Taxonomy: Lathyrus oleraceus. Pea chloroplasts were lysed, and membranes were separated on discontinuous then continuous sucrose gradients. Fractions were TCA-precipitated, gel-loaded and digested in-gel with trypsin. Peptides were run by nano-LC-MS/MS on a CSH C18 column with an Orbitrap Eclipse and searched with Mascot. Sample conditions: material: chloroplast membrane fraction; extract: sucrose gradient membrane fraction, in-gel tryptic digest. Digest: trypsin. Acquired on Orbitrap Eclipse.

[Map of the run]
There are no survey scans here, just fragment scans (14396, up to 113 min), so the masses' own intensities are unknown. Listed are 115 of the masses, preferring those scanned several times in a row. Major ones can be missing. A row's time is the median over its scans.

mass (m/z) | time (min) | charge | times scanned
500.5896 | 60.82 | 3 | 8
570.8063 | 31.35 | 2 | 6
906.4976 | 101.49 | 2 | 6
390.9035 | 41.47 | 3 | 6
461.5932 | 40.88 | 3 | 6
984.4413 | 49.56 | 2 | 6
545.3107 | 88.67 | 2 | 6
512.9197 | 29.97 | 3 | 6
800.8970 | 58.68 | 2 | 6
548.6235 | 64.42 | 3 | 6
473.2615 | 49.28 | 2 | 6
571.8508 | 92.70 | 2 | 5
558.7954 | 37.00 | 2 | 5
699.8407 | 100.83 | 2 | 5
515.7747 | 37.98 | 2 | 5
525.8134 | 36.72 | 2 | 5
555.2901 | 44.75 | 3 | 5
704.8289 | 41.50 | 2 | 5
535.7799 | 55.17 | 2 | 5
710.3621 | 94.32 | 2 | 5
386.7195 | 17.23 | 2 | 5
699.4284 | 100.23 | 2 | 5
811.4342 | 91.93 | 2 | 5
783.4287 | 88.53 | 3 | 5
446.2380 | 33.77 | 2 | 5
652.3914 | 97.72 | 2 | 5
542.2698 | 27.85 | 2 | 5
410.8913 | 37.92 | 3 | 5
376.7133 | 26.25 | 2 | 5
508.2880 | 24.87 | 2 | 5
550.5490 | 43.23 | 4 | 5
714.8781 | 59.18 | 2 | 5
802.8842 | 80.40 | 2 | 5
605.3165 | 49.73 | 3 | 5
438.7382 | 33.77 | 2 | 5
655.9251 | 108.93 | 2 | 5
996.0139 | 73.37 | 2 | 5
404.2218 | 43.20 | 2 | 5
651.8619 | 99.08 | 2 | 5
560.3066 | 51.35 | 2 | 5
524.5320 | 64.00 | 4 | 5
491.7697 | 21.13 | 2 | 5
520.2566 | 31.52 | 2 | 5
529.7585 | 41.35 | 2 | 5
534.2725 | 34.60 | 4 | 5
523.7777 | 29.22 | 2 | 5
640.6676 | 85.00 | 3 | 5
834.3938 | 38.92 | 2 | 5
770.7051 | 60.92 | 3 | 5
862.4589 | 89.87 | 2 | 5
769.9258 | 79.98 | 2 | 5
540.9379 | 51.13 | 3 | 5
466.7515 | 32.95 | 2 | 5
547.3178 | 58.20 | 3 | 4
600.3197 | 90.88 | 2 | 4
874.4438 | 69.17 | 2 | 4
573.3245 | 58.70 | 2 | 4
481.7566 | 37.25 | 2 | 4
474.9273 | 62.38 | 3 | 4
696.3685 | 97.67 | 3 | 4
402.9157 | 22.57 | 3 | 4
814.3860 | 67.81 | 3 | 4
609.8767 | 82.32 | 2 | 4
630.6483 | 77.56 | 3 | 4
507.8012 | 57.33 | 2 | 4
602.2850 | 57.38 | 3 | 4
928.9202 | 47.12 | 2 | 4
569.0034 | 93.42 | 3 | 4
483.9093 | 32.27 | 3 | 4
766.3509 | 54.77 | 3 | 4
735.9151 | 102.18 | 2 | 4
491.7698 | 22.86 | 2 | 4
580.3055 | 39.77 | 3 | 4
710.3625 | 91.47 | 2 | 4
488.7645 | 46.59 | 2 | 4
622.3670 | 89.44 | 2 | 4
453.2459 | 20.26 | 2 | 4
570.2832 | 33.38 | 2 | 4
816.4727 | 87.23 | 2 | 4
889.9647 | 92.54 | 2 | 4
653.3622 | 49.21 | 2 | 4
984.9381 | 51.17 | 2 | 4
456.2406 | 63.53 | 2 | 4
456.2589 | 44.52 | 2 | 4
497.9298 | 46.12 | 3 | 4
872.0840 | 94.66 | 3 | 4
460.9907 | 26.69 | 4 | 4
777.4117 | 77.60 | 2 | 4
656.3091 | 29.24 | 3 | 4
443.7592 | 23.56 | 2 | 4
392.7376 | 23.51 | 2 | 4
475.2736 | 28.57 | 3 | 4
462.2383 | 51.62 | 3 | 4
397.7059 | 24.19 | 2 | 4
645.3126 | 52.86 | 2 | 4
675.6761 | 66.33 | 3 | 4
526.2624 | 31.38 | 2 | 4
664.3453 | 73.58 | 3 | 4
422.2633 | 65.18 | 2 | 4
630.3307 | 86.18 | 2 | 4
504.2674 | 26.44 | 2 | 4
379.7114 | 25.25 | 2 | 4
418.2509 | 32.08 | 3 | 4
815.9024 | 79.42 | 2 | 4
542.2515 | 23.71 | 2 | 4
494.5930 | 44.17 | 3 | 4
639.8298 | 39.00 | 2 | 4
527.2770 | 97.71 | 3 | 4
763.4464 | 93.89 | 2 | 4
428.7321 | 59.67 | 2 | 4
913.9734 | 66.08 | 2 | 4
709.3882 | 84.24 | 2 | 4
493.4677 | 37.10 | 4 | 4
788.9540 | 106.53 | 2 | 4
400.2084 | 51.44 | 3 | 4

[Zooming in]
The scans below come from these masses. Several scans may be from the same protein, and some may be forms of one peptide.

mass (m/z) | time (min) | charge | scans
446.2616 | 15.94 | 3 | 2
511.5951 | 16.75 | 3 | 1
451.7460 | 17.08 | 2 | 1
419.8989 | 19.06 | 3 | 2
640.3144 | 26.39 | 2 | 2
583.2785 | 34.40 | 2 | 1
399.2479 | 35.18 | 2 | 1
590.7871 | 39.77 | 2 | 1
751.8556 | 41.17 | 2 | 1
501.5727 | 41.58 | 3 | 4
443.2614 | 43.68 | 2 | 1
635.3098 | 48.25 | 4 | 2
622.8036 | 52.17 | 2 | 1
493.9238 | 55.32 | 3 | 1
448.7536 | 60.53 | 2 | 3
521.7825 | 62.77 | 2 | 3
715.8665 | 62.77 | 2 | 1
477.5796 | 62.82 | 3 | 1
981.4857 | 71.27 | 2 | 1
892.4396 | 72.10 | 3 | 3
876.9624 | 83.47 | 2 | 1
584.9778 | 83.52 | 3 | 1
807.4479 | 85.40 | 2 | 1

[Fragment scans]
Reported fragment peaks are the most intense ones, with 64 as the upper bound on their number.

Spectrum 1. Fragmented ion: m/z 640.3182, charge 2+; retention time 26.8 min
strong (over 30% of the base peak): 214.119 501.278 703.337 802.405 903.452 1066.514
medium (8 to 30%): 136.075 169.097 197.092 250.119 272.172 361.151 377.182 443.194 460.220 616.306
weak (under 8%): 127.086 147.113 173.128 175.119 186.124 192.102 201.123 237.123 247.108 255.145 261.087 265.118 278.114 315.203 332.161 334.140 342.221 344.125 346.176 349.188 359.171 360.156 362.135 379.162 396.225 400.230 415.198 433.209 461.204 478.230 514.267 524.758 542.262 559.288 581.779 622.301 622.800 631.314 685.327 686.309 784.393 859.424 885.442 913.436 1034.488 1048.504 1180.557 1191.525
Suggested sequence: VNYTVSDTQPR, 99%
What each peak is: [(175.119, "y1"), (272.172, "y2"), (400.230, "y3"), (501.278, "y4"), (616.306, "y5"), (703.337, "y6"), (802.405, "y7"), (903.452, "y8"), (1066.514, "y9"), (1180.557, "y10"), (214.119, "b2"), (377.182, "b3"), (478.230, "b4"), (255.145, "y2-NH3"), (685.327, "y6-H2O"), (686.309, "y6-NH3"), (784.393, "y7-H2O"), (885.442, "y8-H2O"), (1048.504, "y9-H2O"), (524.758, "y9-H2O^2"), (581.779, "y10-H2O^2"), (197.092, "b2-NH3"), (359.171, "b3-H2O"), (360.156, "b3-NH3"), (460.220, "b4-H2O"), (461.204, "b4-NH3"), (559.288, "b5-H2O"), (186.124, "a2"), (349.188, "a3"), (631.314, "precursor-H2O^2"), (173.128, "internal TV-CO"), (201.123, "internal TV"), (237.123, "internal YT-CO"), (247.108, "internal YT-H2O"), (250.119, "internal NY-CO"), (265.118, "internal YT"), (278.114, "internal NY"), (361.151, "internal NYT-H2O"), (379.162, "internal NYT"), (136.075, "Y immonium")]

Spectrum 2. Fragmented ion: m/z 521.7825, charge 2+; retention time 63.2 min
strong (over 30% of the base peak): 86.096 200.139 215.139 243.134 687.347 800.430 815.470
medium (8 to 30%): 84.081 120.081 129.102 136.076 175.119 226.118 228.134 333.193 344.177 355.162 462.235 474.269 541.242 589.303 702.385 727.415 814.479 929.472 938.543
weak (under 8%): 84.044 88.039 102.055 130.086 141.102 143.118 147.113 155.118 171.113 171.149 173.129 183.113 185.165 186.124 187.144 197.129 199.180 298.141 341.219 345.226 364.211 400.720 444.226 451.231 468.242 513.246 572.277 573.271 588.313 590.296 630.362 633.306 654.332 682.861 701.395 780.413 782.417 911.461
Suggested sequence: IEIPQEWK, 99%
What each peak is: [(147.113, "y1"), (333.193, "y2"), (462.235, "y3"), (590.296, "y4"), (687.347, "y5"), (344.177, "y5^2"), (800.430, "y6"), (400.720, "y6^2"), (929.472, "y7"), (243.134, "b2"), (129.102, "y1-H2O"), (130.086, "y1-NH3"), (444.226, "y3-H2O"), (573.271, "y4-NH3"), (782.417, "y6-H2O"), (911.461, "y7-H2O"), (215.139, "a2"), (226.118, "internal PQ"), (355.162, "internal PQE"), (468.242, "internal EIPQ"), (541.242, "internal PQEW"), (84.044, "E-H2O immonium"), (84.081, "K-NH3 immonium"), (86.096, "L/I immonium"), (102.055, "E immonium")]

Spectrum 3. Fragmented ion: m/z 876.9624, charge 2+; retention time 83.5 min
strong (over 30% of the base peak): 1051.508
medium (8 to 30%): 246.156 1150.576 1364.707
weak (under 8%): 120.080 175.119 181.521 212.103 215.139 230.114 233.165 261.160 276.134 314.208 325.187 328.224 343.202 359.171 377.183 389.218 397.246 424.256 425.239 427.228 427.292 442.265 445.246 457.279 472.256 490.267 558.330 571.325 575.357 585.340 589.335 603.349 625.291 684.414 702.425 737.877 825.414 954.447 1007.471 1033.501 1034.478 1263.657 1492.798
Suggested sequence: IFQTLVPETVYTDAR, 99%
What each peak is: [(175.119, "y1"), (246.156, "y2"), (625.291, "y5"), (825.414, "y7"), (954.447, "y8"), (1051.508, "y9"), (1150.576, "y10"), (1263.657, "y11"), (1364.707, "y12"), (261.160, "b2"), (389.218, "b3"), (490.267, "b4"), (603.349, "b5"), (702.425, "b6"), (1033.501, "y9-H2O"), (1034.478, "y9-NH3"), (737.877, "y13-H2O^2"), (472.256, "b4-H2O"), (585.340, "b5-H2O"), (684.414, "b6-H2O"), (233.165, "a2"), (575.357, "a5"), (212.103, "internal QT-H2O"), (215.139, "internal TL"), (230.114, "internal QT"), (276.134, "internal FQ"), (314.208, "internal TLV"), (359.171, "internal FQT-H2O"), (377.183, "internal FQT"), (442.265, "internal QTLV"), (120.080, "F immonium")]

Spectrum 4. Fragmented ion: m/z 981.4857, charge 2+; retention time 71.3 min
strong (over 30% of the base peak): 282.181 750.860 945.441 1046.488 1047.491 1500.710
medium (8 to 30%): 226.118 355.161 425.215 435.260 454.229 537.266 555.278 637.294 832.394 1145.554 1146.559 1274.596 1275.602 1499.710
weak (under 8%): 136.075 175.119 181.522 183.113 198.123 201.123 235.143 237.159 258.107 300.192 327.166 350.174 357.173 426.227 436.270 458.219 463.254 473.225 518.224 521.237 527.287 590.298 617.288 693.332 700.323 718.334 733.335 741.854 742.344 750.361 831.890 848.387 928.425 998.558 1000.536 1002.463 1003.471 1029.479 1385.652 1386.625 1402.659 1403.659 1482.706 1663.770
Suggested sequence: ISVYPQEVTPPNPDSYR, 99%
What each peak is: [(175.119, "y1"), (425.215, "y3"), (637.294, "y5"), (848.387, "y7"), (945.441, "y8"), (473.225, "y8^2"), (1046.488, "y9"), (1145.554, "y10"), (1274.596, "y11"), (1402.659, "y12"), (1499.710, "y13"), (750.361, "y13^2"), (831.890, "y14^2"), (201.123, "b2"), (300.192, "b3"), (463.254, "b4"), (183.113, "b2-H2O"), (282.181, "b3-H2O"), (435.260, "a4"), (198.123, "internal PQ-CO"), (226.118, "internal PQ"), (258.107, "internal QE"), (355.161, "internal PQE"), (454.229, "internal PQEV"), (518.224, "internal YPQE"), (521.237, "internal PPNPD"), (555.278, "internal PQEVT"), (136.075, "Y immonium"), (1047.491, "y9 M+1")]

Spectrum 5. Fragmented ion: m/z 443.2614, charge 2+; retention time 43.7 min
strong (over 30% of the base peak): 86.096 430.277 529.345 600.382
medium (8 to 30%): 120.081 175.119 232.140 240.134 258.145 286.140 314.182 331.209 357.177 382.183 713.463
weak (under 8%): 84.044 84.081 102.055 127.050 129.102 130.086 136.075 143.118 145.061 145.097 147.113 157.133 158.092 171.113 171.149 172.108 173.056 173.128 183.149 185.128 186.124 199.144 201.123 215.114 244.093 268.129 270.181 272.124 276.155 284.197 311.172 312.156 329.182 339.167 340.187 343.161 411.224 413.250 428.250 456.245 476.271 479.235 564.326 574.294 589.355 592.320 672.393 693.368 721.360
Suggested sequence: GDLAVVVGR, 99%
What each peak is: [(175.119, "y1"), (232.140, "y2"), (331.209, "y3"), (430.277, "y4"), (529.345, "y5"), (600.382, "y6"), (713.463, "y7"), (173.056, "b2"), (286.140, "b3"), (357.177, "b4"), (456.245, "b5"), (158.092, "y1-NH3"), (215.114, "y2-NH3"), (314.182, "y3-NH3"), (413.250, "y4-NH3"), (268.129, "b3-H2O"), (339.167, "b4-H2O"), (145.061, "a2"), (258.145, "a3"), (329.182, "a4"), (428.250, "a5"), (143.118, "internal AV-CO"), (157.133, "internal LA-CO"), (171.113, "internal AV"), (171.149, "internal VV-CO"), (185.128, "internal LA"), (199.144, "internal VV"), (270.181, "internal AVV"), (284.197, "internal LAV"), (86.096, "L/I immonium")]

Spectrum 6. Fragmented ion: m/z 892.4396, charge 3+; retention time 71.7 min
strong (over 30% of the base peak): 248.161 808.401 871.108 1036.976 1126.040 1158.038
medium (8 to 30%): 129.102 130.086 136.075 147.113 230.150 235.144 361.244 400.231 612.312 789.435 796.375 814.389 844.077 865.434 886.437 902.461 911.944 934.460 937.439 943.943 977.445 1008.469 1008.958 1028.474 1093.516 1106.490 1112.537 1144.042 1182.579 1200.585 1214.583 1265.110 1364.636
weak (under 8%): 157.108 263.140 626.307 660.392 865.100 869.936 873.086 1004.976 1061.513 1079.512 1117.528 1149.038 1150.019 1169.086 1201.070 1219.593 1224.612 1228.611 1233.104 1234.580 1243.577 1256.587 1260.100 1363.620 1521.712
Suggested sequence: RPIYYDEGTRPM[+15.9949]LYDEGLEITK, 99%
What each peak is: [(147.113, "y1"), (248.161, "y2"), (361.244, "y3"), (660.392, "y6"), (789.435, "y7"), (869.936, "y15^2"), (934.460, "y16^2"), (1260.100, "y21^2"), (808.401, "b6"), (937.439, "b7"), (626.307, "b10^2"), (886.437, "b14^2"), (943.943, "b15^2"), (1008.469, "b16^2"), (1036.976, "b17^2"), (1093.516, "b18^2"), (1158.038, "b19^2"), (1214.583, "b20^2"), (1265.110, "b21^2"), (129.102, "y1-H2O"), (130.086, "y1-NH3"), (230.150, "y2-H2O"), (902.461, "y16-CH4SO^2"), (977.445, "b8-NH3"), (1234.580, "b10-NH3"), (796.375, "b13-NH3^2"), (1028.474, "b17-NH3^2"), (1149.038, "b19-H2O^2"), (1256.587, "b21-NH3^2"), (871.108, "precursor-CH4SO^3"), (136.075, "Y immonium")]

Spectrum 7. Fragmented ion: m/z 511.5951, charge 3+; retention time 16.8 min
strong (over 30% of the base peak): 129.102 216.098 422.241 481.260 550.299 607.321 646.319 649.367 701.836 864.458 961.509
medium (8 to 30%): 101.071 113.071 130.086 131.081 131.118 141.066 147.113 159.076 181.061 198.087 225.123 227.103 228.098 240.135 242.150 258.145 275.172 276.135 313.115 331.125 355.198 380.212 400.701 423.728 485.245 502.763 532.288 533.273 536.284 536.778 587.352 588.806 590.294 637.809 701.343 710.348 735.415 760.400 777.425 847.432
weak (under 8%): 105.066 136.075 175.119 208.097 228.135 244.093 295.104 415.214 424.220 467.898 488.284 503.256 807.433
Suggested sequence: LQDSQPEKPYTAR, 99%
What each peak is: [(175.119, "y1"), (607.321, "y5"), (735.415, "y6"), (864.458, "y7"), (961.509, "y8"), (481.260, "y8^2"), (588.806, "y10^2"), (646.319, "y11^2"), (710.348, "y12^2"), (242.150, "b2"), (590.294, "y5-NH3"), (847.432, "y7-NH3"), (423.728, "y7-H2O^2"), (424.220, "y7-NH3^2"), (536.284, "y9-H2O^2"), (536.778, "y9-NH3^2"), (637.809, "y11-NH3^2"), (701.343, "y12-H2O^2"), (701.836, "y12-NH3^2"), (225.123, "b2-NH3"), (503.256, "b9-H2O^2"), (198.087, "internal SQ-H2O"), (216.098, "internal SQ"), (227.103, "internal PE"), (240.135, "internal EK-H2O"), (244.093, "internal QD"), (258.145, "internal EK"), (313.115, "internal QDS-H2O"), (331.125, "internal QDS"), (355.198, "internal PEK"), (101.071, "Q immonium"), (136.075, "Y immonium")]

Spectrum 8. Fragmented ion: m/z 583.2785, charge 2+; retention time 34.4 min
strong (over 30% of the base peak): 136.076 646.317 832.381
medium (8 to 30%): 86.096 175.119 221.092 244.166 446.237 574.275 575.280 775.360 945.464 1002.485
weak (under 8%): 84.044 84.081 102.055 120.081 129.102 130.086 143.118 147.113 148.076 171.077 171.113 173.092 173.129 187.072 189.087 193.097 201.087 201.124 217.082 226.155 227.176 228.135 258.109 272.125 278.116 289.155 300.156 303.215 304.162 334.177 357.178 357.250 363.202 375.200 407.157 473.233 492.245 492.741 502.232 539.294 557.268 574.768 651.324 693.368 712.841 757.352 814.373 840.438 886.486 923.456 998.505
Suggested sequence: YGLGEAEAAER, 99%
What each peak is: [(175.119, "y1"), (304.162, "y2"), (375.200, "y3"), (446.237, "y4"), (575.280, "y5"), (646.317, "y6"), (775.360, "y7"), (832.381, "y8"), (945.464, "y9"), (473.233, "y9^2"), (1002.485, "y10"), (221.092, "b2"), (334.177, "b3"), (557.268, "y5-H2O"), (757.352, "y7-H2O"), (814.373, "y8-H2O"), (492.741, "y10-H2O^2"), (502.232, "b5-H2O"), (193.097, "a2"), (574.275, "precursor-H2O^2"), (574.768, "precursor-NH3^2"), (143.118, "internal GL-CO"), (171.113, "internal GL"), (173.092, "internal EA-CO"), (187.072, "internal GE"), (201.087, "internal EA"), (228.135, "internal GLG"), (258.109, "internal GEA"), (272.125, "internal AEA"), (300.156, "internal LGE"), (357.178, "internal GLGE"), (84.044, "E-H2O immonium"), (86.096, "L/I immonium"), (102.055, "E immonium"), (136.076, "Y immonium")]

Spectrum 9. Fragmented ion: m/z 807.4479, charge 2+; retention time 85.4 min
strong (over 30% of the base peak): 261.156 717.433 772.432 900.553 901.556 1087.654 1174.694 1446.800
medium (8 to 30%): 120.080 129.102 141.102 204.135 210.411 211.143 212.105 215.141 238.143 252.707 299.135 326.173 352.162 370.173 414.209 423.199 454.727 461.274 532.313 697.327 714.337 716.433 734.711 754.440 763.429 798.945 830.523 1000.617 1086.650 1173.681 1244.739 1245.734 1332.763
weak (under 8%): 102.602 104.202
Suggested sequence: APGGSASSVAIALASLGGK, 99%
What each peak is: [(204.135, "y2"), (261.156, "y3"), (461.274, "y5"), (532.313, "y6"), (716.433, "y8"), (900.553, "y10"), (1086.650, "y12"), (1173.681, "y13"), (1244.739, "y14"), (370.173, "b5"), (714.337, "b9"), (129.102, "y1-H2O"), (763.429, "y18-NH3^2"), (352.162, "b5-H2O"), (423.199, "b6-H2O"), (141.102, "a2"), (798.945, "precursor-NH3^2"), (212.105, "internal PGG"), (299.135, "internal PGGS")]

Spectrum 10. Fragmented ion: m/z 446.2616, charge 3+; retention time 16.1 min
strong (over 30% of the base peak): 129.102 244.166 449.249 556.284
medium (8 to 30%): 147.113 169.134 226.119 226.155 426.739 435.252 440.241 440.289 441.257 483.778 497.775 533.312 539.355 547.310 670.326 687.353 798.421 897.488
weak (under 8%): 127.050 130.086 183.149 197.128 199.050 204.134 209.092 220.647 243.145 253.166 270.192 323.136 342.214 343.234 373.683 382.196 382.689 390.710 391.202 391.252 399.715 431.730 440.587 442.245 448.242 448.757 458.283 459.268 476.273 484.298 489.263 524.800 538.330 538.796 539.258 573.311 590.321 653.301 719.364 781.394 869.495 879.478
Suggested sequence: LRGNN[+0.9840]NKVPVPK, 95%
What each peak is: [(147.113, "y1"), (244.166, "y2"), (343.234, "y3"), (440.289, "y4"), (220.647, "y4^2"), (539.355, "y5"), (391.252, "y7^2"), (270.192, "b2"), (441.257, "b4"), (556.284, "b5"), (670.326, "b6"), (798.421, "b7"), (399.715, "b7^2"), (897.488, "b8"), (449.249, "b8^2"), (497.775, "b9^2"), (547.310, "b10^2"), (129.102, "y1-H2O"), (130.086, "y1-NH3"), (226.155, "y2-H2O"), (253.166, "b2-NH3"), (539.258, "b5-NH3"), (653.301, "b6-NH3"), (781.394, "b7-NH3"), (390.710, "b7-H2O^2"), (391.202, "b7-NH3^2"), (879.478, "b8-H2O"), (440.241, "b8-H2O^2"), (489.263, "b9-NH3^2"), (538.796, "b10-NH3^2"), (869.495, "a8"), (440.587, "precursor-NH3^3"), (169.134, "internal VP-CO"), (197.128, "internal VP"), (243.145, "internal NK"), (342.214, "internal NKV")]

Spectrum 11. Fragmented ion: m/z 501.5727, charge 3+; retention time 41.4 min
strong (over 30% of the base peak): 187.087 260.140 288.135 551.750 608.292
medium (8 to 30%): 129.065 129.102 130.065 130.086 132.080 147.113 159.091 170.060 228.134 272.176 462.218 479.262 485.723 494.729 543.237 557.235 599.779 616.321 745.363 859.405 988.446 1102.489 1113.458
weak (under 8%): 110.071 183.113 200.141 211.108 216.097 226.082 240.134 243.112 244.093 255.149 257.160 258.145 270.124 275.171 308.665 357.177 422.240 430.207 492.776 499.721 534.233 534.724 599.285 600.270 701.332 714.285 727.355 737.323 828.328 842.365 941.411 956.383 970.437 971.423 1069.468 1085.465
Suggested sequence: TWLNENEHGFQK, 99%
What each peak is: [(147.113, "y1"), (275.171, "y2"), (422.240, "y3"), (479.262, "y4"), (240.134, "y4^2"), (616.321, "y5"), (308.665, "y5^2"), (745.363, "y6"), (859.405, "y7"), (430.207, "y7^2"), (988.446, "y8"), (494.729, "y8^2"), (1102.489, "y9"), (551.750, "y9^2"), (608.292, "y10^2"), (701.332, "y11^2"), (288.135, "b2"), (129.102, "y1-H2O"), (130.086, "y1-NH3"), (257.160, "y2-H2O"), (258.145, "y2-NH3"), (727.355, "y6-H2O"), (970.437, "y8-H2O"), (971.423, "y8-NH3"), (485.723, "y8-H2O^2"), (1085.465, "y9-NH3"), (543.237, "y9-NH3^2"), (599.779, "y10-NH3^2"), (270.124, "b2-H2O"), (260.140, "a2"), (200.141, "internal LN-CO"), (216.097, "internal NE-CO"), (226.082, "internal NE-H2O"), (228.134, "internal LN"), (244.093, "internal NE"), (357.177, "internal LNE"), (110.071, "H immonium"), (159.091, "W immonium")]

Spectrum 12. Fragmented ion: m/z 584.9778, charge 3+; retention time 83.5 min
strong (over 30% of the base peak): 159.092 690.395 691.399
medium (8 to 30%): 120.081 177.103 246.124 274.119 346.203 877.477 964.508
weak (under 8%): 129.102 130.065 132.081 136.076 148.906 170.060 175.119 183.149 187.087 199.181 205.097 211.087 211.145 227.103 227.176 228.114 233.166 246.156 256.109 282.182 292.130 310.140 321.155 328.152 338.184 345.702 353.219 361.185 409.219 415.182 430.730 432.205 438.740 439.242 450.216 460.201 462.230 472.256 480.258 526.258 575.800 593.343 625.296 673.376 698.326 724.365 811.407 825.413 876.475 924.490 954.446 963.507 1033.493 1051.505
Same neutral mass as scan 3, in a different charge state and at about the same time. Recurring here: that scan's y1, y2, y5, y7, y8 and y9.
Suggested sequence: IFQTLVPETVYTDAR, 90%
What each peak is: [(175.119, "y1"), (246.156, "y2"), (361.185, "y3"), (462.230, "y4"), (625.296, "y5"), (724.365, "y6"), (825.413, "y7"), (954.446, "y8"), (1051.505, "y9"), (526.258, "y9^2"), (575.800, "y10^2"), (1033.493, "y9-H2O"), (811.407, "y14-H2O^2"), (472.256, "b4-H2O"), (233.166, "a2"), (120.081, "F immonium"), (136.076, "Y immonium")]
Probable co-eluting peptide: GFSWPIAAYR, charge 2, m/z 584.30; its peaks: b2 205.097, b3 292.130, y2 338.184, y3 409.219, y4 480.258, y5 593.343, y6 690.395, y7 876.475, y8 963.507

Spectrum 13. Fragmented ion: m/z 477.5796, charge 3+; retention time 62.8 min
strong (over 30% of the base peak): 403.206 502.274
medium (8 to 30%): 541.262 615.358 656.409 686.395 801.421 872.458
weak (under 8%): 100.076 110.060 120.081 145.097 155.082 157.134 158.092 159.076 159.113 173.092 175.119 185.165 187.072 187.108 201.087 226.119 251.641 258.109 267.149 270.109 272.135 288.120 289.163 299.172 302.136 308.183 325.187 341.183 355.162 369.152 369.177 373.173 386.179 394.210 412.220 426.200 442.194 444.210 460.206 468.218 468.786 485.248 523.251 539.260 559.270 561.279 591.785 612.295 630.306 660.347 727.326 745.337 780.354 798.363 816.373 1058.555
Suggested sequence: ATAESVADAIVNNR, 99%
What each peak is: [(175.119, "y1"), (289.163, "y2"), (403.206, "y3"), (502.274, "y4"), (251.641, "y4^2"), (615.358, "y5"), (308.183, "y5^2"), (686.395, "y6"), (801.421, "y7"), (872.458, "y8"), (1058.555, "y10"), (173.092, "b2"), (373.173, "b4"), (460.206, "b5"), (559.270, "b6"), (630.306, "b7"), (745.337, "b8"), (816.373, "b9"), (158.092, "y1-NH3"), (272.135, "y2-NH3"), (386.179, "y3-NH3"), (485.248, "y4-NH3"), (155.082, "b2-H2O"), (226.119, "b3-H2O"), (355.162, "b4-H2O"), (442.194, "b5-H2O"), (541.262, "b6-H2O"), (612.295, "b7-H2O"), (727.326, "b8-H2O"), (798.363, "b9-H2O"), (145.097, "a2"), (159.076, "internal AD-CO"), (159.113, "internal SV-CO"), (187.072, "internal AD"), (187.108, "internal SV"), (201.087, "internal AE"), (258.109, "internal ADA"), (270.109, "internal AES-H2O"), (288.120, "internal AES"), (302.136, "internal TAE")]

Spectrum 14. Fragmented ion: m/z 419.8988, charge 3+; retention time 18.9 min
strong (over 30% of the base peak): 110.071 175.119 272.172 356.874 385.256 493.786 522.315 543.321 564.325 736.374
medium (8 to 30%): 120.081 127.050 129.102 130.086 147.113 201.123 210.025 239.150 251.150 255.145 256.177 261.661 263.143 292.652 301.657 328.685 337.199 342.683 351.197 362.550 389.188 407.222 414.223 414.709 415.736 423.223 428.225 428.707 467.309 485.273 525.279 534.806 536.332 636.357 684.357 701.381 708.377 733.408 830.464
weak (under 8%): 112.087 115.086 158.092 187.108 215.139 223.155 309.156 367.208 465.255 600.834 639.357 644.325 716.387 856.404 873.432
Suggested sequence: GDVRPPNHLPR, 99%
What each peak is: [(175.119, "y1"), (272.172, "y2"), (385.256, "y3"), (522.315, "y4"), (261.661, "y4^2"), (636.357, "y5"), (733.408, "y6"), (367.208, "y6^2"), (830.464, "y7"), (415.736, "y7^2"), (493.786, "y8^2"), (543.321, "y9^2"), (362.550, "y9^3"), (600.834, "y10^2"), (428.225, "b4"), (525.279, "b5"), (263.143, "b5^2"), (736.374, "b7"), (873.432, "b8"), (158.092, "y1-NH3"), (255.145, "y2-NH3"), (716.387, "y6-NH3"), (407.222, "y7-NH3^2"), (485.273, "y8-NH3^2"), (534.806, "y9-NH3^2"), (856.404, "b8-NH3"), (428.707, "b8-NH3^2"), (708.377, "a7"), (414.223, "precursor-NH3^3"), (223.155, "internal HL-CO"), (251.150, "internal HL"), (256.177, "internal VR"), (309.156, "internal PPN"), (465.255, "internal RPPN"), (110.071, "H immonium"), (112.087, "R-NH3 immonium")]

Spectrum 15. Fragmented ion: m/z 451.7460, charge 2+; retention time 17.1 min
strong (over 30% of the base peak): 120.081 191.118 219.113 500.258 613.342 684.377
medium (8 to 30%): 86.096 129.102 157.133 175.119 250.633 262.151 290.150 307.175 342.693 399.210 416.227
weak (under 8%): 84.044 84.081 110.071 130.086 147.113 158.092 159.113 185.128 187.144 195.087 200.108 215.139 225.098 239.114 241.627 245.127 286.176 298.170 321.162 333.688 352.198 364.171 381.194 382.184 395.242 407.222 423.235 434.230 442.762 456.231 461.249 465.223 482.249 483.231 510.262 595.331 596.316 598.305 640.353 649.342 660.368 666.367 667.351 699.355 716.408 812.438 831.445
Suggested sequence: AFALTHSR, 99%
What each peak is: [(175.119, "y1"), (262.151, "y2"), (399.210, "y3"), (500.258, "y4"), (250.633, "y4^2"), (613.342, "y5"), (307.175, "y5^2"), (684.377, "y6"), (342.693, "y6^2"), (831.445, "y7"), (416.227, "y7^2"), (219.113, "b2"), (290.150, "b3"), (158.092, "y1-NH3"), (245.127, "y2-NH3"), (382.184, "y3-NH3"), (482.249, "y4-H2O"), (483.231, "y4-NH3"), (241.627, "y4-H2O^2"), (595.331, "y5-H2O"), (596.316, "y5-NH3"), (298.170, "y5-H2O^2"), (666.367, "y6-H2O"), (667.351, "y6-NH3"), (333.688, "y6-H2O^2"), (407.222, "y7-H2O^2"), (191.118, "a2"), (157.133, "internal AL-CO"), (185.128, "internal AL"), (187.144, "internal LT-CO"), (215.139, "internal LT"), (225.098, "internal HS"), (239.114, "internal TH"), (286.176, "internal ALT"), (352.198, "internal LTH"), (423.235, "internal ALTH"), (86.096, "L/I immonium"), (110.071, "H immonium"), (120.081, "F immonium")]

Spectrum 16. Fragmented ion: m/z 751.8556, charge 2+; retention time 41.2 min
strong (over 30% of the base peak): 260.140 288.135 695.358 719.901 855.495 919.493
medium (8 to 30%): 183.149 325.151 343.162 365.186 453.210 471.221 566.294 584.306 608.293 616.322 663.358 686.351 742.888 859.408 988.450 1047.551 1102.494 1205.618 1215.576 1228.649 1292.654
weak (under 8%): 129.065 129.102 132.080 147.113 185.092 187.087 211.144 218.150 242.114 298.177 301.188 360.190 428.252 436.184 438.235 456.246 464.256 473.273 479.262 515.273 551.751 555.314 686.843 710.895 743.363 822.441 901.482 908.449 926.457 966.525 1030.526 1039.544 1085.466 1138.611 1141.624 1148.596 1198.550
Same neutral mass as scan 11, in a different charge state and at about the same time. Recurring here: scan 11's y1, y4, y5, y7, y8, y9, y9^2 and y10^2.
Suggested sequence: TWLNENEHGFQK, 99%
What each peak is: [(147.113, "y1"), (479.262, "y4"), (616.322, "y5"), (859.408, "y7"), (988.450, "y8"), (1102.494, "y9"), (551.751, "y9^2"), (1215.576, "y10"), (608.293, "y10^2"), (288.135, "b2"), (129.102, "y1-H2O"), (1085.466, "y9-NH3"), (1198.550, "y10-NH3"), (260.140, "a2"), (471.221, "internal LNEN")]
Probable co-eluting peptide: IPSGTQPGSTLVM[+15.9949]AK, charge 2, m/z 751.90; its peaks: b2 211.144, y2 218.150, b3 298.177, y3 365.186, b5 456.246, y4 464.256, b6 584.306, y8 822.441, y9 919.493, b10 926.457, b11 1039.544, y10 1047.551, b12 1138.611, y11 1148.596, y12 1205.618, y13 1292.654

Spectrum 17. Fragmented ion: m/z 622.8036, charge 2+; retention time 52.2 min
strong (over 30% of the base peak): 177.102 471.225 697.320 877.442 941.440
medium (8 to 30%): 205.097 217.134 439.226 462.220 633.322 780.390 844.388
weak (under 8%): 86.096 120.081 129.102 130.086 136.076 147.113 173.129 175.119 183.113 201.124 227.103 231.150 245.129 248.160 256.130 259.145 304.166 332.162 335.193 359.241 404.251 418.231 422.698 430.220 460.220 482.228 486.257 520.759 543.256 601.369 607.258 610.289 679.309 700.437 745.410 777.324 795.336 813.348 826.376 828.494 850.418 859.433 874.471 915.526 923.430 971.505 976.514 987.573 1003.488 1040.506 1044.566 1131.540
Suggested sequence: GFVPFSQM[+15.9949]STK, 99%
What each peak is: [(147.113, "y1"), (248.160, "y2"), (335.193, "y3"), (482.228, "y4"), (610.289, "y5"), (697.320, "y6"), (844.388, "y7"), (422.698, "y7^2"), (941.440, "y8"), (471.225, "y8^2"), (1040.506, "y9"), (520.759, "y9^2"), (205.097, "b2"), (304.166, "b3"), (129.102, "y1-H2O"), (130.086, "y1-NH3"), (418.231, "y4-CH4SO"), (633.322, "y6-CH4SO"), (679.309, "y6-H2O"), (780.390, "y7-CH4SO"), (826.376, "y7-H2O"), (877.442, "y8-CH4SO"), (923.430, "y8-H2O"), (439.226, "y8-CH4SO^2"), (462.220, "y8-H2O^2"), (976.514, "y9-CH4SO"), (177.102, "a2"), (217.134, "internal PF-CO"), (245.129, "internal PF"), (332.162, "internal PFS"), (460.220, "internal PFSQ"), (607.258, "internal PFSQM[+15.9949]"), (120.081, "F immonium")]

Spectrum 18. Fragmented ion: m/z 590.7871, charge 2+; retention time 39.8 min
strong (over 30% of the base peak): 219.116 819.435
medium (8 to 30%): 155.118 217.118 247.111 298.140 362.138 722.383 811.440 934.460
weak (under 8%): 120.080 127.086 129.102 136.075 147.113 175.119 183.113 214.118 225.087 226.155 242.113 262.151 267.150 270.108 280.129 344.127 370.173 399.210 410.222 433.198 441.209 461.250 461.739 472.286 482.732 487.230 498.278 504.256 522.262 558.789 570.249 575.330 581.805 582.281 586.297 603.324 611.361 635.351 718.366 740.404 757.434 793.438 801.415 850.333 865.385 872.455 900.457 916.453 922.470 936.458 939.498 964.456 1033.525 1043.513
Suggested sequence: M[+15.9949]VDPSYRVPT, 99%
What each peak is: [(217.118, "y2"), (472.286, "y4"), (635.351, "y5"), (722.383, "y6"), (819.435, "y7"), (410.222, "y7^2"), (934.460, "y8"), (1033.525, "y9"), (247.111, "b2"), (362.138, "b3"), (865.385, "b7"), (433.198, "b7^2"), (964.456, "b8"), (482.732, "b8^2"), (916.453, "y8-H2O"), (183.113, "b2-CH4SO"), (298.140, "b3-CH4SO"), (344.127, "b3-H2O"), (900.457, "b8-CH4SO"), (219.116, "a2"), (936.458, "a8"), (558.789, "precursor-CH4SO^2"), (504.256, "internal PSYR"), (603.324, "internal PSYRV"), (136.075, "Y immonium")]

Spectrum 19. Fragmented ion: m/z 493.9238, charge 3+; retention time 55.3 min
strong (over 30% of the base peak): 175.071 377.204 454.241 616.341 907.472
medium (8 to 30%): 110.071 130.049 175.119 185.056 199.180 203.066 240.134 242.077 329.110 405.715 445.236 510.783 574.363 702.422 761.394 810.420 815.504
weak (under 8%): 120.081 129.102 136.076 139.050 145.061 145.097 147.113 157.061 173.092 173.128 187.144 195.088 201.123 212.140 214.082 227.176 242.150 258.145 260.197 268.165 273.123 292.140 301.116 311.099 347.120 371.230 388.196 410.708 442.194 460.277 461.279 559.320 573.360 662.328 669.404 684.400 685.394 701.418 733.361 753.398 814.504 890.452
Suggested sequence: DSGSLIPGHGGVLDR, 99%
What each peak is: [(175.119, "y1"), (559.320, "y5"), (616.341, "y6"), (753.398, "y7"), (377.204, "y7^2"), (810.420, "y8"), (405.715, "y8^2"), (907.472, "y9"), (454.241, "y9^2"), (510.783, "y10^2"), (203.066, "b2"), (347.120, "b4"), (273.123, "y2-NH3"), (890.452, "y9-NH3"), (445.236, "y9-H2O^2"), (185.056, "b2-H2O"), (242.077, "b3-H2O"), (329.110, "b4-H2O"), (442.194, "b5-H2O"), (175.071, "a2"), (145.061, "internal SG"), (173.128, "internal SL-CO"), (195.088, "internal GH"), (199.180, "internal LI-CO"), (201.123, "internal SL"), (227.176, "internal LI"), (240.134, "internal GSL-H2O"), (258.145, "internal GSL"), (268.165, "internal IPG"), (292.140, "internal PGH"), (371.230, "internal GSLI"), (110.071, "H immonium")]
Probable co-eluting peptide: ATLQLAEIK, charge 2, m/z 493.80; its peaks: y1 147.113, b2 173.092, y2 260.197, y4 460.277, y5 573.360, y6 701.418, y7 814.504

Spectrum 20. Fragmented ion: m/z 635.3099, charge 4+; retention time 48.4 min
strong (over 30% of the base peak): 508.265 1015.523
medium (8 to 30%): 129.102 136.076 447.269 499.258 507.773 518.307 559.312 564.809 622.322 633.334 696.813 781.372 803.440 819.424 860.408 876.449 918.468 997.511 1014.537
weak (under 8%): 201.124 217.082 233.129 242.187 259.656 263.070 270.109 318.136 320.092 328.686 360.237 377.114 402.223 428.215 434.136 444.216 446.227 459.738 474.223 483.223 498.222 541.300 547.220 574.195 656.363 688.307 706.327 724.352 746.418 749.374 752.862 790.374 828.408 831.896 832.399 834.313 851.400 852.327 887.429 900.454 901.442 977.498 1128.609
Suggested sequence: no peptide assigned
Some peaks fit a peptide that may have been co-isolated: IKTDTPYGTGGGM[+15.9949]DLPNGLDASGRK, charge 4, m/z 635.06; its peaks: b2 242.187, y3 360.237, y4 447.269, y5 518.307, b5 559.312, y6 633.334, b6 656.363, y7 746.418, y8 803.440, b7 819.424, b8 876.449, b9 977.498, y10 1014.537

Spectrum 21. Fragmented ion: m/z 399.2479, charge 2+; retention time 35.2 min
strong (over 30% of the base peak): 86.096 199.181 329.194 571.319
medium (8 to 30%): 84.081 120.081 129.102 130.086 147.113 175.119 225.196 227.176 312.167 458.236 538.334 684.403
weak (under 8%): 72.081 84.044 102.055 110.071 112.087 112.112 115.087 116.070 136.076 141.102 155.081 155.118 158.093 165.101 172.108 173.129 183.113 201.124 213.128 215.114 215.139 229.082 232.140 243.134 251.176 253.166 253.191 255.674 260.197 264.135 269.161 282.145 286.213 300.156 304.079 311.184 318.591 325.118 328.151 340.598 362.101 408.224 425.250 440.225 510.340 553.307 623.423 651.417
Suggested sequence: LIIEPGR, 99%
What each peak is: [(175.119, "y1"), (232.140, "y2"), (329.194, "y3"), (458.236, "y4"), (571.319, "y5"), (684.403, "y6"), (227.176, "b2"), (158.093, "y1-NH3"), (215.114, "y2-NH3"), (311.184, "y3-H2O"), (312.167, "y3-NH3"), (440.225, "y4-H2O"), (553.307, "y5-H2O"), (199.181, "a2"), (155.081, "internal PG"), (215.139, "internal IE-CO"), (243.134, "internal IE"), (84.044, "E-H2O immonium"), (86.096, "L/I immonium"), (102.055, "E immonium"), (112.087, "R-NH3 immonium")]

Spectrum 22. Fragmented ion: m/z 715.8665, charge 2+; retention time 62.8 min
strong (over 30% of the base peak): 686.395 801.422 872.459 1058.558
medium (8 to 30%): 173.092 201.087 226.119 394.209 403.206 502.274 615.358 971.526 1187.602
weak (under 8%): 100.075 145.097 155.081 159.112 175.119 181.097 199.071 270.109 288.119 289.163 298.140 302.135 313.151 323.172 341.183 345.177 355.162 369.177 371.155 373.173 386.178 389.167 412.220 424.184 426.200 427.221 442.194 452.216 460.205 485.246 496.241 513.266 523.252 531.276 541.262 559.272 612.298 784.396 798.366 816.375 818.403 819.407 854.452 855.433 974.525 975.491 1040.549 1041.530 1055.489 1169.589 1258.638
Same neutral mass as scan 13, in a different charge state and at about the same time. Shared peaks include scan 13's y2, y3, y4, y5, y6, y7, y8 and y10.
Suggested sequence: ATAESVADAIVNNR, 99%
What each peak is: [(175.119, "y1"), (289.163, "y2"), (403.206, "y3"), (502.274, "y4"), (615.358, "y5"), (686.395, "y6"), (801.422, "y7"), (872.459, "y8"), (971.526, "y9"), (1058.558, "y10"), (1187.602, "y11"), (1258.638, "y12"), (173.092, "b2"), (373.173, "b4"), (460.205, "b5"), (559.272, "b6"), (816.375, "b9"), (386.178, "y3-NH3"), (485.246, "y4-NH3"), (784.396, "y7-NH3"), (854.452, "y8-H2O"), (855.433, "y8-NH3"), (1040.549, "y10-H2O"), (1041.530, "y10-NH3"), (1169.589, "y11-H2O"), (155.081, "b2-H2O"), (226.119, "b3-H2O"), (355.162, "b4-H2O"), (442.194, "b5-H2O"), (541.262, "b6-H2O"), (612.298, "b7-H2O"), (798.366, "b9-H2O"), (145.097, "a2"), (345.177, "a4"), (531.276, "a6"), (201.087, "internal AE"), (270.109, "internal AES-H2O"), (288.119, "internal AES"), (302.135, "internal TAE"), (389.167, "internal TAES")]

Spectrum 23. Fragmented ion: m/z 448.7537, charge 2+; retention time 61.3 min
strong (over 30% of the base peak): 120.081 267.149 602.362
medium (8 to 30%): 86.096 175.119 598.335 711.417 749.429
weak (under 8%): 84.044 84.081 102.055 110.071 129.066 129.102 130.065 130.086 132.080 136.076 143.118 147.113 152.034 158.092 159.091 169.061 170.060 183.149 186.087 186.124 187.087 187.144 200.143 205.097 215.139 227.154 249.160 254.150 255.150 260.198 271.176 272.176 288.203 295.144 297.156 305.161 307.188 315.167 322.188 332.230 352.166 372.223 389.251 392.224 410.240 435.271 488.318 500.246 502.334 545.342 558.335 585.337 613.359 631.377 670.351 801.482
Suggested sequence: FFGGVTIR, 99%
What each peak is: [(175.119, "y1"), (288.203, "y2"), (389.251, "y3"), (488.318, "y4"), (545.342, "y5"), (602.362, "y6"), (749.429, "y7"), (295.144, "b2"), (352.166, "b3"), (158.092, "y1-NH3"), (271.176, "y2-NH3"), (372.223, "y3-NH3"), (585.337, "y6-NH3"), (267.149, "a2"), (187.144, "internal TI-CO"), (205.097, "internal FG"), (215.139, "internal TI"), (315.167, "internal GGVT"), (86.096, "L/I immonium"), (120.081, "F immonium")]

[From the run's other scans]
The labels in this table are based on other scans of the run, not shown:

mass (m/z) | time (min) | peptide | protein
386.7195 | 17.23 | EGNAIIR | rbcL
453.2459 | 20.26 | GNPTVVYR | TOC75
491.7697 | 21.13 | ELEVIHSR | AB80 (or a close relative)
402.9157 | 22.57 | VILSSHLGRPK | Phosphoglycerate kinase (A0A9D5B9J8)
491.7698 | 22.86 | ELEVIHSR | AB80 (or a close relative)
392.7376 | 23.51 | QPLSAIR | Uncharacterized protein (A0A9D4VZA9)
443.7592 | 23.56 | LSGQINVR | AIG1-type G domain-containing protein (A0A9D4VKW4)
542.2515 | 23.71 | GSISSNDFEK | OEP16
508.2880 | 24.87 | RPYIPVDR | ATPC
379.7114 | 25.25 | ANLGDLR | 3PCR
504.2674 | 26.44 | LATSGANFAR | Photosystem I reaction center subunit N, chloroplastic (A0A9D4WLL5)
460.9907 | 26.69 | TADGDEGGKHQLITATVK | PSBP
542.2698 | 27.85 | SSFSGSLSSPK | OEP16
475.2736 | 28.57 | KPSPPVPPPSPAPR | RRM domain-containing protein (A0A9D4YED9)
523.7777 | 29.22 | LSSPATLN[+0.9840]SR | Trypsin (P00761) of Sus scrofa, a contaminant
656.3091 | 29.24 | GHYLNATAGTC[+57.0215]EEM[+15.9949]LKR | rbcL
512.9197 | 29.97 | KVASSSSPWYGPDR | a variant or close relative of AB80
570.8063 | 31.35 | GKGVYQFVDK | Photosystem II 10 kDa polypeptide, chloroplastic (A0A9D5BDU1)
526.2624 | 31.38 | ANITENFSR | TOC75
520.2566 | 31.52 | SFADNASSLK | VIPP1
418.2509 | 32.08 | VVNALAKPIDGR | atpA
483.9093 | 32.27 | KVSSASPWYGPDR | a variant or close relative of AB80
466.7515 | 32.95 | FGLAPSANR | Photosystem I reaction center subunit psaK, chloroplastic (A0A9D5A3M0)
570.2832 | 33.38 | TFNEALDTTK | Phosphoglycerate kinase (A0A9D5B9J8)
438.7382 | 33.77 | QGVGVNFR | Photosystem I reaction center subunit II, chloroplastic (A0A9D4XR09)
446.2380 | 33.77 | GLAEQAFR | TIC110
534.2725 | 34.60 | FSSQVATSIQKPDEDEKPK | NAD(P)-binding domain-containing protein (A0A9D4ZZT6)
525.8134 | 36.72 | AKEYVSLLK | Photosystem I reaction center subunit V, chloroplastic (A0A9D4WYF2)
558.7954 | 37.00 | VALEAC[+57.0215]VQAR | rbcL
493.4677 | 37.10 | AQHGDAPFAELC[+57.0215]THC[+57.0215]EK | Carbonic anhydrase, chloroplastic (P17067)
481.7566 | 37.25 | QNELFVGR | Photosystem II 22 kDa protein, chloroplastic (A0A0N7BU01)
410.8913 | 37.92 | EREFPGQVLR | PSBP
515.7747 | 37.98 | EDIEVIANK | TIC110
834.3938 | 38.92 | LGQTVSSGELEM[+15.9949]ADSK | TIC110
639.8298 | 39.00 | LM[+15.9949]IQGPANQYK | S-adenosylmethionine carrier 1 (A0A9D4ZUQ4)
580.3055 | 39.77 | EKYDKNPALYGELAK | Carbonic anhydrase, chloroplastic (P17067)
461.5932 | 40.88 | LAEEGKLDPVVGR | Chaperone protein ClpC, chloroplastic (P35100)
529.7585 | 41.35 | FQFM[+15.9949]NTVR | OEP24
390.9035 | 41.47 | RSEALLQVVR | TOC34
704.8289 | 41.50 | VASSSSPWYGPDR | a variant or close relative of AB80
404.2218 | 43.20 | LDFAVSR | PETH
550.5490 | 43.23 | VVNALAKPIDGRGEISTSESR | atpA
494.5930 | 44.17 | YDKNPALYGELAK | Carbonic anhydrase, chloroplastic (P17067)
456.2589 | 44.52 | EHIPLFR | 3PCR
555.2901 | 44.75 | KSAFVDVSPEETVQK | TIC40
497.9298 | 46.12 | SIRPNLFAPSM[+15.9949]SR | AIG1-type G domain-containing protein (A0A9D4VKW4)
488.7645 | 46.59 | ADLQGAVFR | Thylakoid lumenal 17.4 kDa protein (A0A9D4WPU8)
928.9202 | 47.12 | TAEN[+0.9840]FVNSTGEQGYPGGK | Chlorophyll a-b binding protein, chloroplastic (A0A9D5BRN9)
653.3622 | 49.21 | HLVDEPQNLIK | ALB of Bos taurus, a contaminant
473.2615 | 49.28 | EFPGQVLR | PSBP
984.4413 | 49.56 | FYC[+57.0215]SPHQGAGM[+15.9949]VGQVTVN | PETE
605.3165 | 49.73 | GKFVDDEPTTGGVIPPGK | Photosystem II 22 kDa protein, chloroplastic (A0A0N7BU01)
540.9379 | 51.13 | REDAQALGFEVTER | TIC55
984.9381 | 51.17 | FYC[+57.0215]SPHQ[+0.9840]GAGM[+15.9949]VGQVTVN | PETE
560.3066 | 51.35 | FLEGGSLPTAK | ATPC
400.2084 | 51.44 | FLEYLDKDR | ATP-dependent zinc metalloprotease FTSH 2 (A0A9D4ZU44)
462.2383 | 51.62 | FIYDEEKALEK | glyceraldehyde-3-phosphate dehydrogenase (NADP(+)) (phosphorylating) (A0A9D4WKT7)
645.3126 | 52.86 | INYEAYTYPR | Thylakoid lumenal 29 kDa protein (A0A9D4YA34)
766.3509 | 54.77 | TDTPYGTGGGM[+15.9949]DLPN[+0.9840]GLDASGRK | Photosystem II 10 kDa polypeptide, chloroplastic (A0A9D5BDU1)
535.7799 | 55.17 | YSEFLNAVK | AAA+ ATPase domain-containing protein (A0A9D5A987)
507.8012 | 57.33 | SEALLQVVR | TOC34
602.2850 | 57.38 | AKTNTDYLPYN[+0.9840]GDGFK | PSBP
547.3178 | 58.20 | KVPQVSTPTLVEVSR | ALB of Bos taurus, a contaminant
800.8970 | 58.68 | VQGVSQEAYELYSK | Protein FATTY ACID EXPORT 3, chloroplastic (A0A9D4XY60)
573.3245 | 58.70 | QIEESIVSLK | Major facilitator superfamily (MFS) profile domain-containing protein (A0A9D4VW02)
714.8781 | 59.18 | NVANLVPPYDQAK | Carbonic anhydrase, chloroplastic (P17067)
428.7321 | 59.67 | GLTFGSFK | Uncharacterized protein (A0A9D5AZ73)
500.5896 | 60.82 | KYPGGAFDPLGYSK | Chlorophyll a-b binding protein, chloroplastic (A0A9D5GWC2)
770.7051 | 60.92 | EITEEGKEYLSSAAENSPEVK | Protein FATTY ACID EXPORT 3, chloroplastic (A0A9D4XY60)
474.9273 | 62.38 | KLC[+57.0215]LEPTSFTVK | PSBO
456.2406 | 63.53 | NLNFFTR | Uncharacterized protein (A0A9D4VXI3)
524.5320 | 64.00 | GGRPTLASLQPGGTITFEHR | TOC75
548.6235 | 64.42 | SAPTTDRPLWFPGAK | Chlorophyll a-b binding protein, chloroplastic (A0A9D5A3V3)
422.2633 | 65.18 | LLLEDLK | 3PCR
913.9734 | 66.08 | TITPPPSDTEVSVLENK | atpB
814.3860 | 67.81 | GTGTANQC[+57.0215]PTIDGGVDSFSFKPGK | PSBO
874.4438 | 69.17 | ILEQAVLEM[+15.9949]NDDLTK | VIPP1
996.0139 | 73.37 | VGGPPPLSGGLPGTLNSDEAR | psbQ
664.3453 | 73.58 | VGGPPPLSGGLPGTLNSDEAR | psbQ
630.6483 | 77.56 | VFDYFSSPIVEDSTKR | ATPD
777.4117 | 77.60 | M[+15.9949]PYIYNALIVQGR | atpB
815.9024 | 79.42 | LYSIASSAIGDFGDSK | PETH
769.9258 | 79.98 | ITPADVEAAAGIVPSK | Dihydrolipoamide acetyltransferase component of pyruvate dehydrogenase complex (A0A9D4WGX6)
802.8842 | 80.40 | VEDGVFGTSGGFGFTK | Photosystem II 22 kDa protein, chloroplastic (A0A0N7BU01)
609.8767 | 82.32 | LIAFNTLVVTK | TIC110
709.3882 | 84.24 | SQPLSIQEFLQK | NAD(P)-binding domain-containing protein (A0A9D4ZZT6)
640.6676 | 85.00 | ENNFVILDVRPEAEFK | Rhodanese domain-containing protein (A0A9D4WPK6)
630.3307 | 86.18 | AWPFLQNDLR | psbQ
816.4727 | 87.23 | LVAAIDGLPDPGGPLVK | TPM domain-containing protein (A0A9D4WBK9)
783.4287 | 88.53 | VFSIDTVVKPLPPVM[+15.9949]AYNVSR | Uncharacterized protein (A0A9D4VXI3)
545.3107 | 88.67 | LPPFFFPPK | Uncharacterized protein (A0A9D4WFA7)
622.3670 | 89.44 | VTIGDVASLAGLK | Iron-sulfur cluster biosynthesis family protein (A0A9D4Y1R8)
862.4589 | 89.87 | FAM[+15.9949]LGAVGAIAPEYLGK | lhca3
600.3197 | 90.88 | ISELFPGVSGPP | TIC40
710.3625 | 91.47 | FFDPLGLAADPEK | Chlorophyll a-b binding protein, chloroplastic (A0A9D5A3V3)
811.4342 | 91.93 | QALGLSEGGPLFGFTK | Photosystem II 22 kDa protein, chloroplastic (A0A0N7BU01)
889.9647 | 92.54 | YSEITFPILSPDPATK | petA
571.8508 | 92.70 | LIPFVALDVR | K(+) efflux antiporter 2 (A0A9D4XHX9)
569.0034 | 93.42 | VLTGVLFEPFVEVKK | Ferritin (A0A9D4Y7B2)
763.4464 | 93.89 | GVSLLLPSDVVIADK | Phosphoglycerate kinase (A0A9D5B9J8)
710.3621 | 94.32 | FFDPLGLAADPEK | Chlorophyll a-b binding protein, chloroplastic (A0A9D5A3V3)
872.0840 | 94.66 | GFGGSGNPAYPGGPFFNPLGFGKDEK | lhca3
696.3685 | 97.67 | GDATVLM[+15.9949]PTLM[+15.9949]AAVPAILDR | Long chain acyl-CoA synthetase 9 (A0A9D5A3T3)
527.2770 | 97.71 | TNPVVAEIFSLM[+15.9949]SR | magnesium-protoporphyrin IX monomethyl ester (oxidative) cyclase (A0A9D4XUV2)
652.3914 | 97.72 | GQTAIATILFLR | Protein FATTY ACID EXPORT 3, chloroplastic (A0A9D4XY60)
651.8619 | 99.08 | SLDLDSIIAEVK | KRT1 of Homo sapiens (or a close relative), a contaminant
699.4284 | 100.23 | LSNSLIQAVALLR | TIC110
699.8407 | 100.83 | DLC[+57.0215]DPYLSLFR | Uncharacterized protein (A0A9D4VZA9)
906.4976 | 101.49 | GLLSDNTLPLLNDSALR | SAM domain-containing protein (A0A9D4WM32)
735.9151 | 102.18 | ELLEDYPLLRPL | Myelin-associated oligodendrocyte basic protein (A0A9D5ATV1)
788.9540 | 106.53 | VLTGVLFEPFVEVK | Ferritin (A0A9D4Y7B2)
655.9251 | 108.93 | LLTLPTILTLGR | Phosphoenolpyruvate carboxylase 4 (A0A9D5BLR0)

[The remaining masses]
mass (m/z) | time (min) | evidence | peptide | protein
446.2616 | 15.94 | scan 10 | LRGNN[+0.9840]NKVPVPK | Uncharacterized protein (A0A9D5B7S8)
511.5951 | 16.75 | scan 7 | LQDSQPEKPYTAR | AIG1-type G domain-containing protein (A0A9D4WIU8)
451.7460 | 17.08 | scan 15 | AFALTHSR | Cytochrome P450 monooxygenase 28 (A0A9D4YPN0)
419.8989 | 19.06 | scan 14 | GDVRPPNHLPR | Cytochrome P450 monooxygenase 28 (A0A9D4YPN0)
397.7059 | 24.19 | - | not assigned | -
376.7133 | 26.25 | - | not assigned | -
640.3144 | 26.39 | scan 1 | VNYTVSDTQPR | AIG1-type G domain-containing protein (A0A9D4WIU8)
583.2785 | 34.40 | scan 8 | YGLGEAEAAER | 3-isopropylmalate dehydrogenase (A0A9D5AM99)
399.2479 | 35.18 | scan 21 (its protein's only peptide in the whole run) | LIIEPGR | diaminopimelate decarboxylase (A0A9D5BCC6) (rests on one peptide)
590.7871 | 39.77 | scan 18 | M[+15.9949]VDPSYRVPT | Plastid-lipid-associated protein 4 (A0A9D5BRU3)
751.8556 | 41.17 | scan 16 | TWLNENEHGFQK | Uncharacterized protein (A0A9D5B7S8)
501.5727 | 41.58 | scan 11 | TWLNENEHGFQK | Uncharacterized protein (A0A9D5B7S8)
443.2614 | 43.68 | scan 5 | GDLAVVVGR | ndpk
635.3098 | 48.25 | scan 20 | not assigned | -
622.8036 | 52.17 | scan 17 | GFVPFSQM[+15.9949]STK | Small ribosomal subunit protein bS1c (A0A9D5BN94)
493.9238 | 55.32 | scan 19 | DSGSLIPGHGGVLDR | phosphatidate cytidylyltransferase (A0A9D4WU11)
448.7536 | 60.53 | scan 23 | FFGGVTIR | Uncharacterized protein (A0A9D5H117)
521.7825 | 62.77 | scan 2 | IEIPQEWK | PsbP domain-containing protein 3 (A0A9D4WJ57)
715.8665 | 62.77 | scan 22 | ATAESVADAIVNNR | AtTam37 zinc finger domain-containing protein (A0A9D4WZA6)
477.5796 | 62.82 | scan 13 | ATAESVADAIVNNR | AtTam37 zinc finger domain-containing protein (A0A9D4WZA6)
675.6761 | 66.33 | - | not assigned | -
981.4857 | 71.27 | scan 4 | ISVYPQEVTPPNPDSYR | Large ribosomal subunit protein bL27c (A0A9D5AM20)
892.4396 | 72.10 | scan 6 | RPIYYDEGTRPM[+15.9949]LYDEGLEITK | Uncharacterized protein (A0A9D5B7S8)
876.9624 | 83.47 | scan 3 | IFQTLVPETVYTDAR | Uncharacterized protein (A0A9D5H117)
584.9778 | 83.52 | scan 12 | IFQTLVPETVYTDAR | Uncharacterized protein (A0A9D5H117)
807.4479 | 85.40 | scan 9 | APGGSASSVAIALASLGGK | Fructokinase-like 2 (A0A9D4YIK8)

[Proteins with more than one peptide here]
- Scans 1 and 7: 2 peptides of AIG1-type G domain-containing protein (KIW84_050072, A0A9D4WIU8). These scans cover residues 426-436 and 745-757 of its 1158 residues.
- Scans 3, 12 and 23: 2 peptides of Uncharacterized protein (KIW84_015818, A0A9D5H117). These scans cover residues 139-153 and 660-667 of its 810 residues.
- Scans 6, 10, 11 and 16: 3 peptides of Uncharacterized protein (KIW84_024496, A0A9D5B7S8). These scans cover residues 96-107, 110-131 and 152-163 of its 172 residues.
- Scans 14 and 15: 2 peptides of Cytochrome P450 monooxygenase 28 (KIW84_010534, A0A9D4YPN0). These scans cover residues 154-164 and 173-180 of its 301 residues.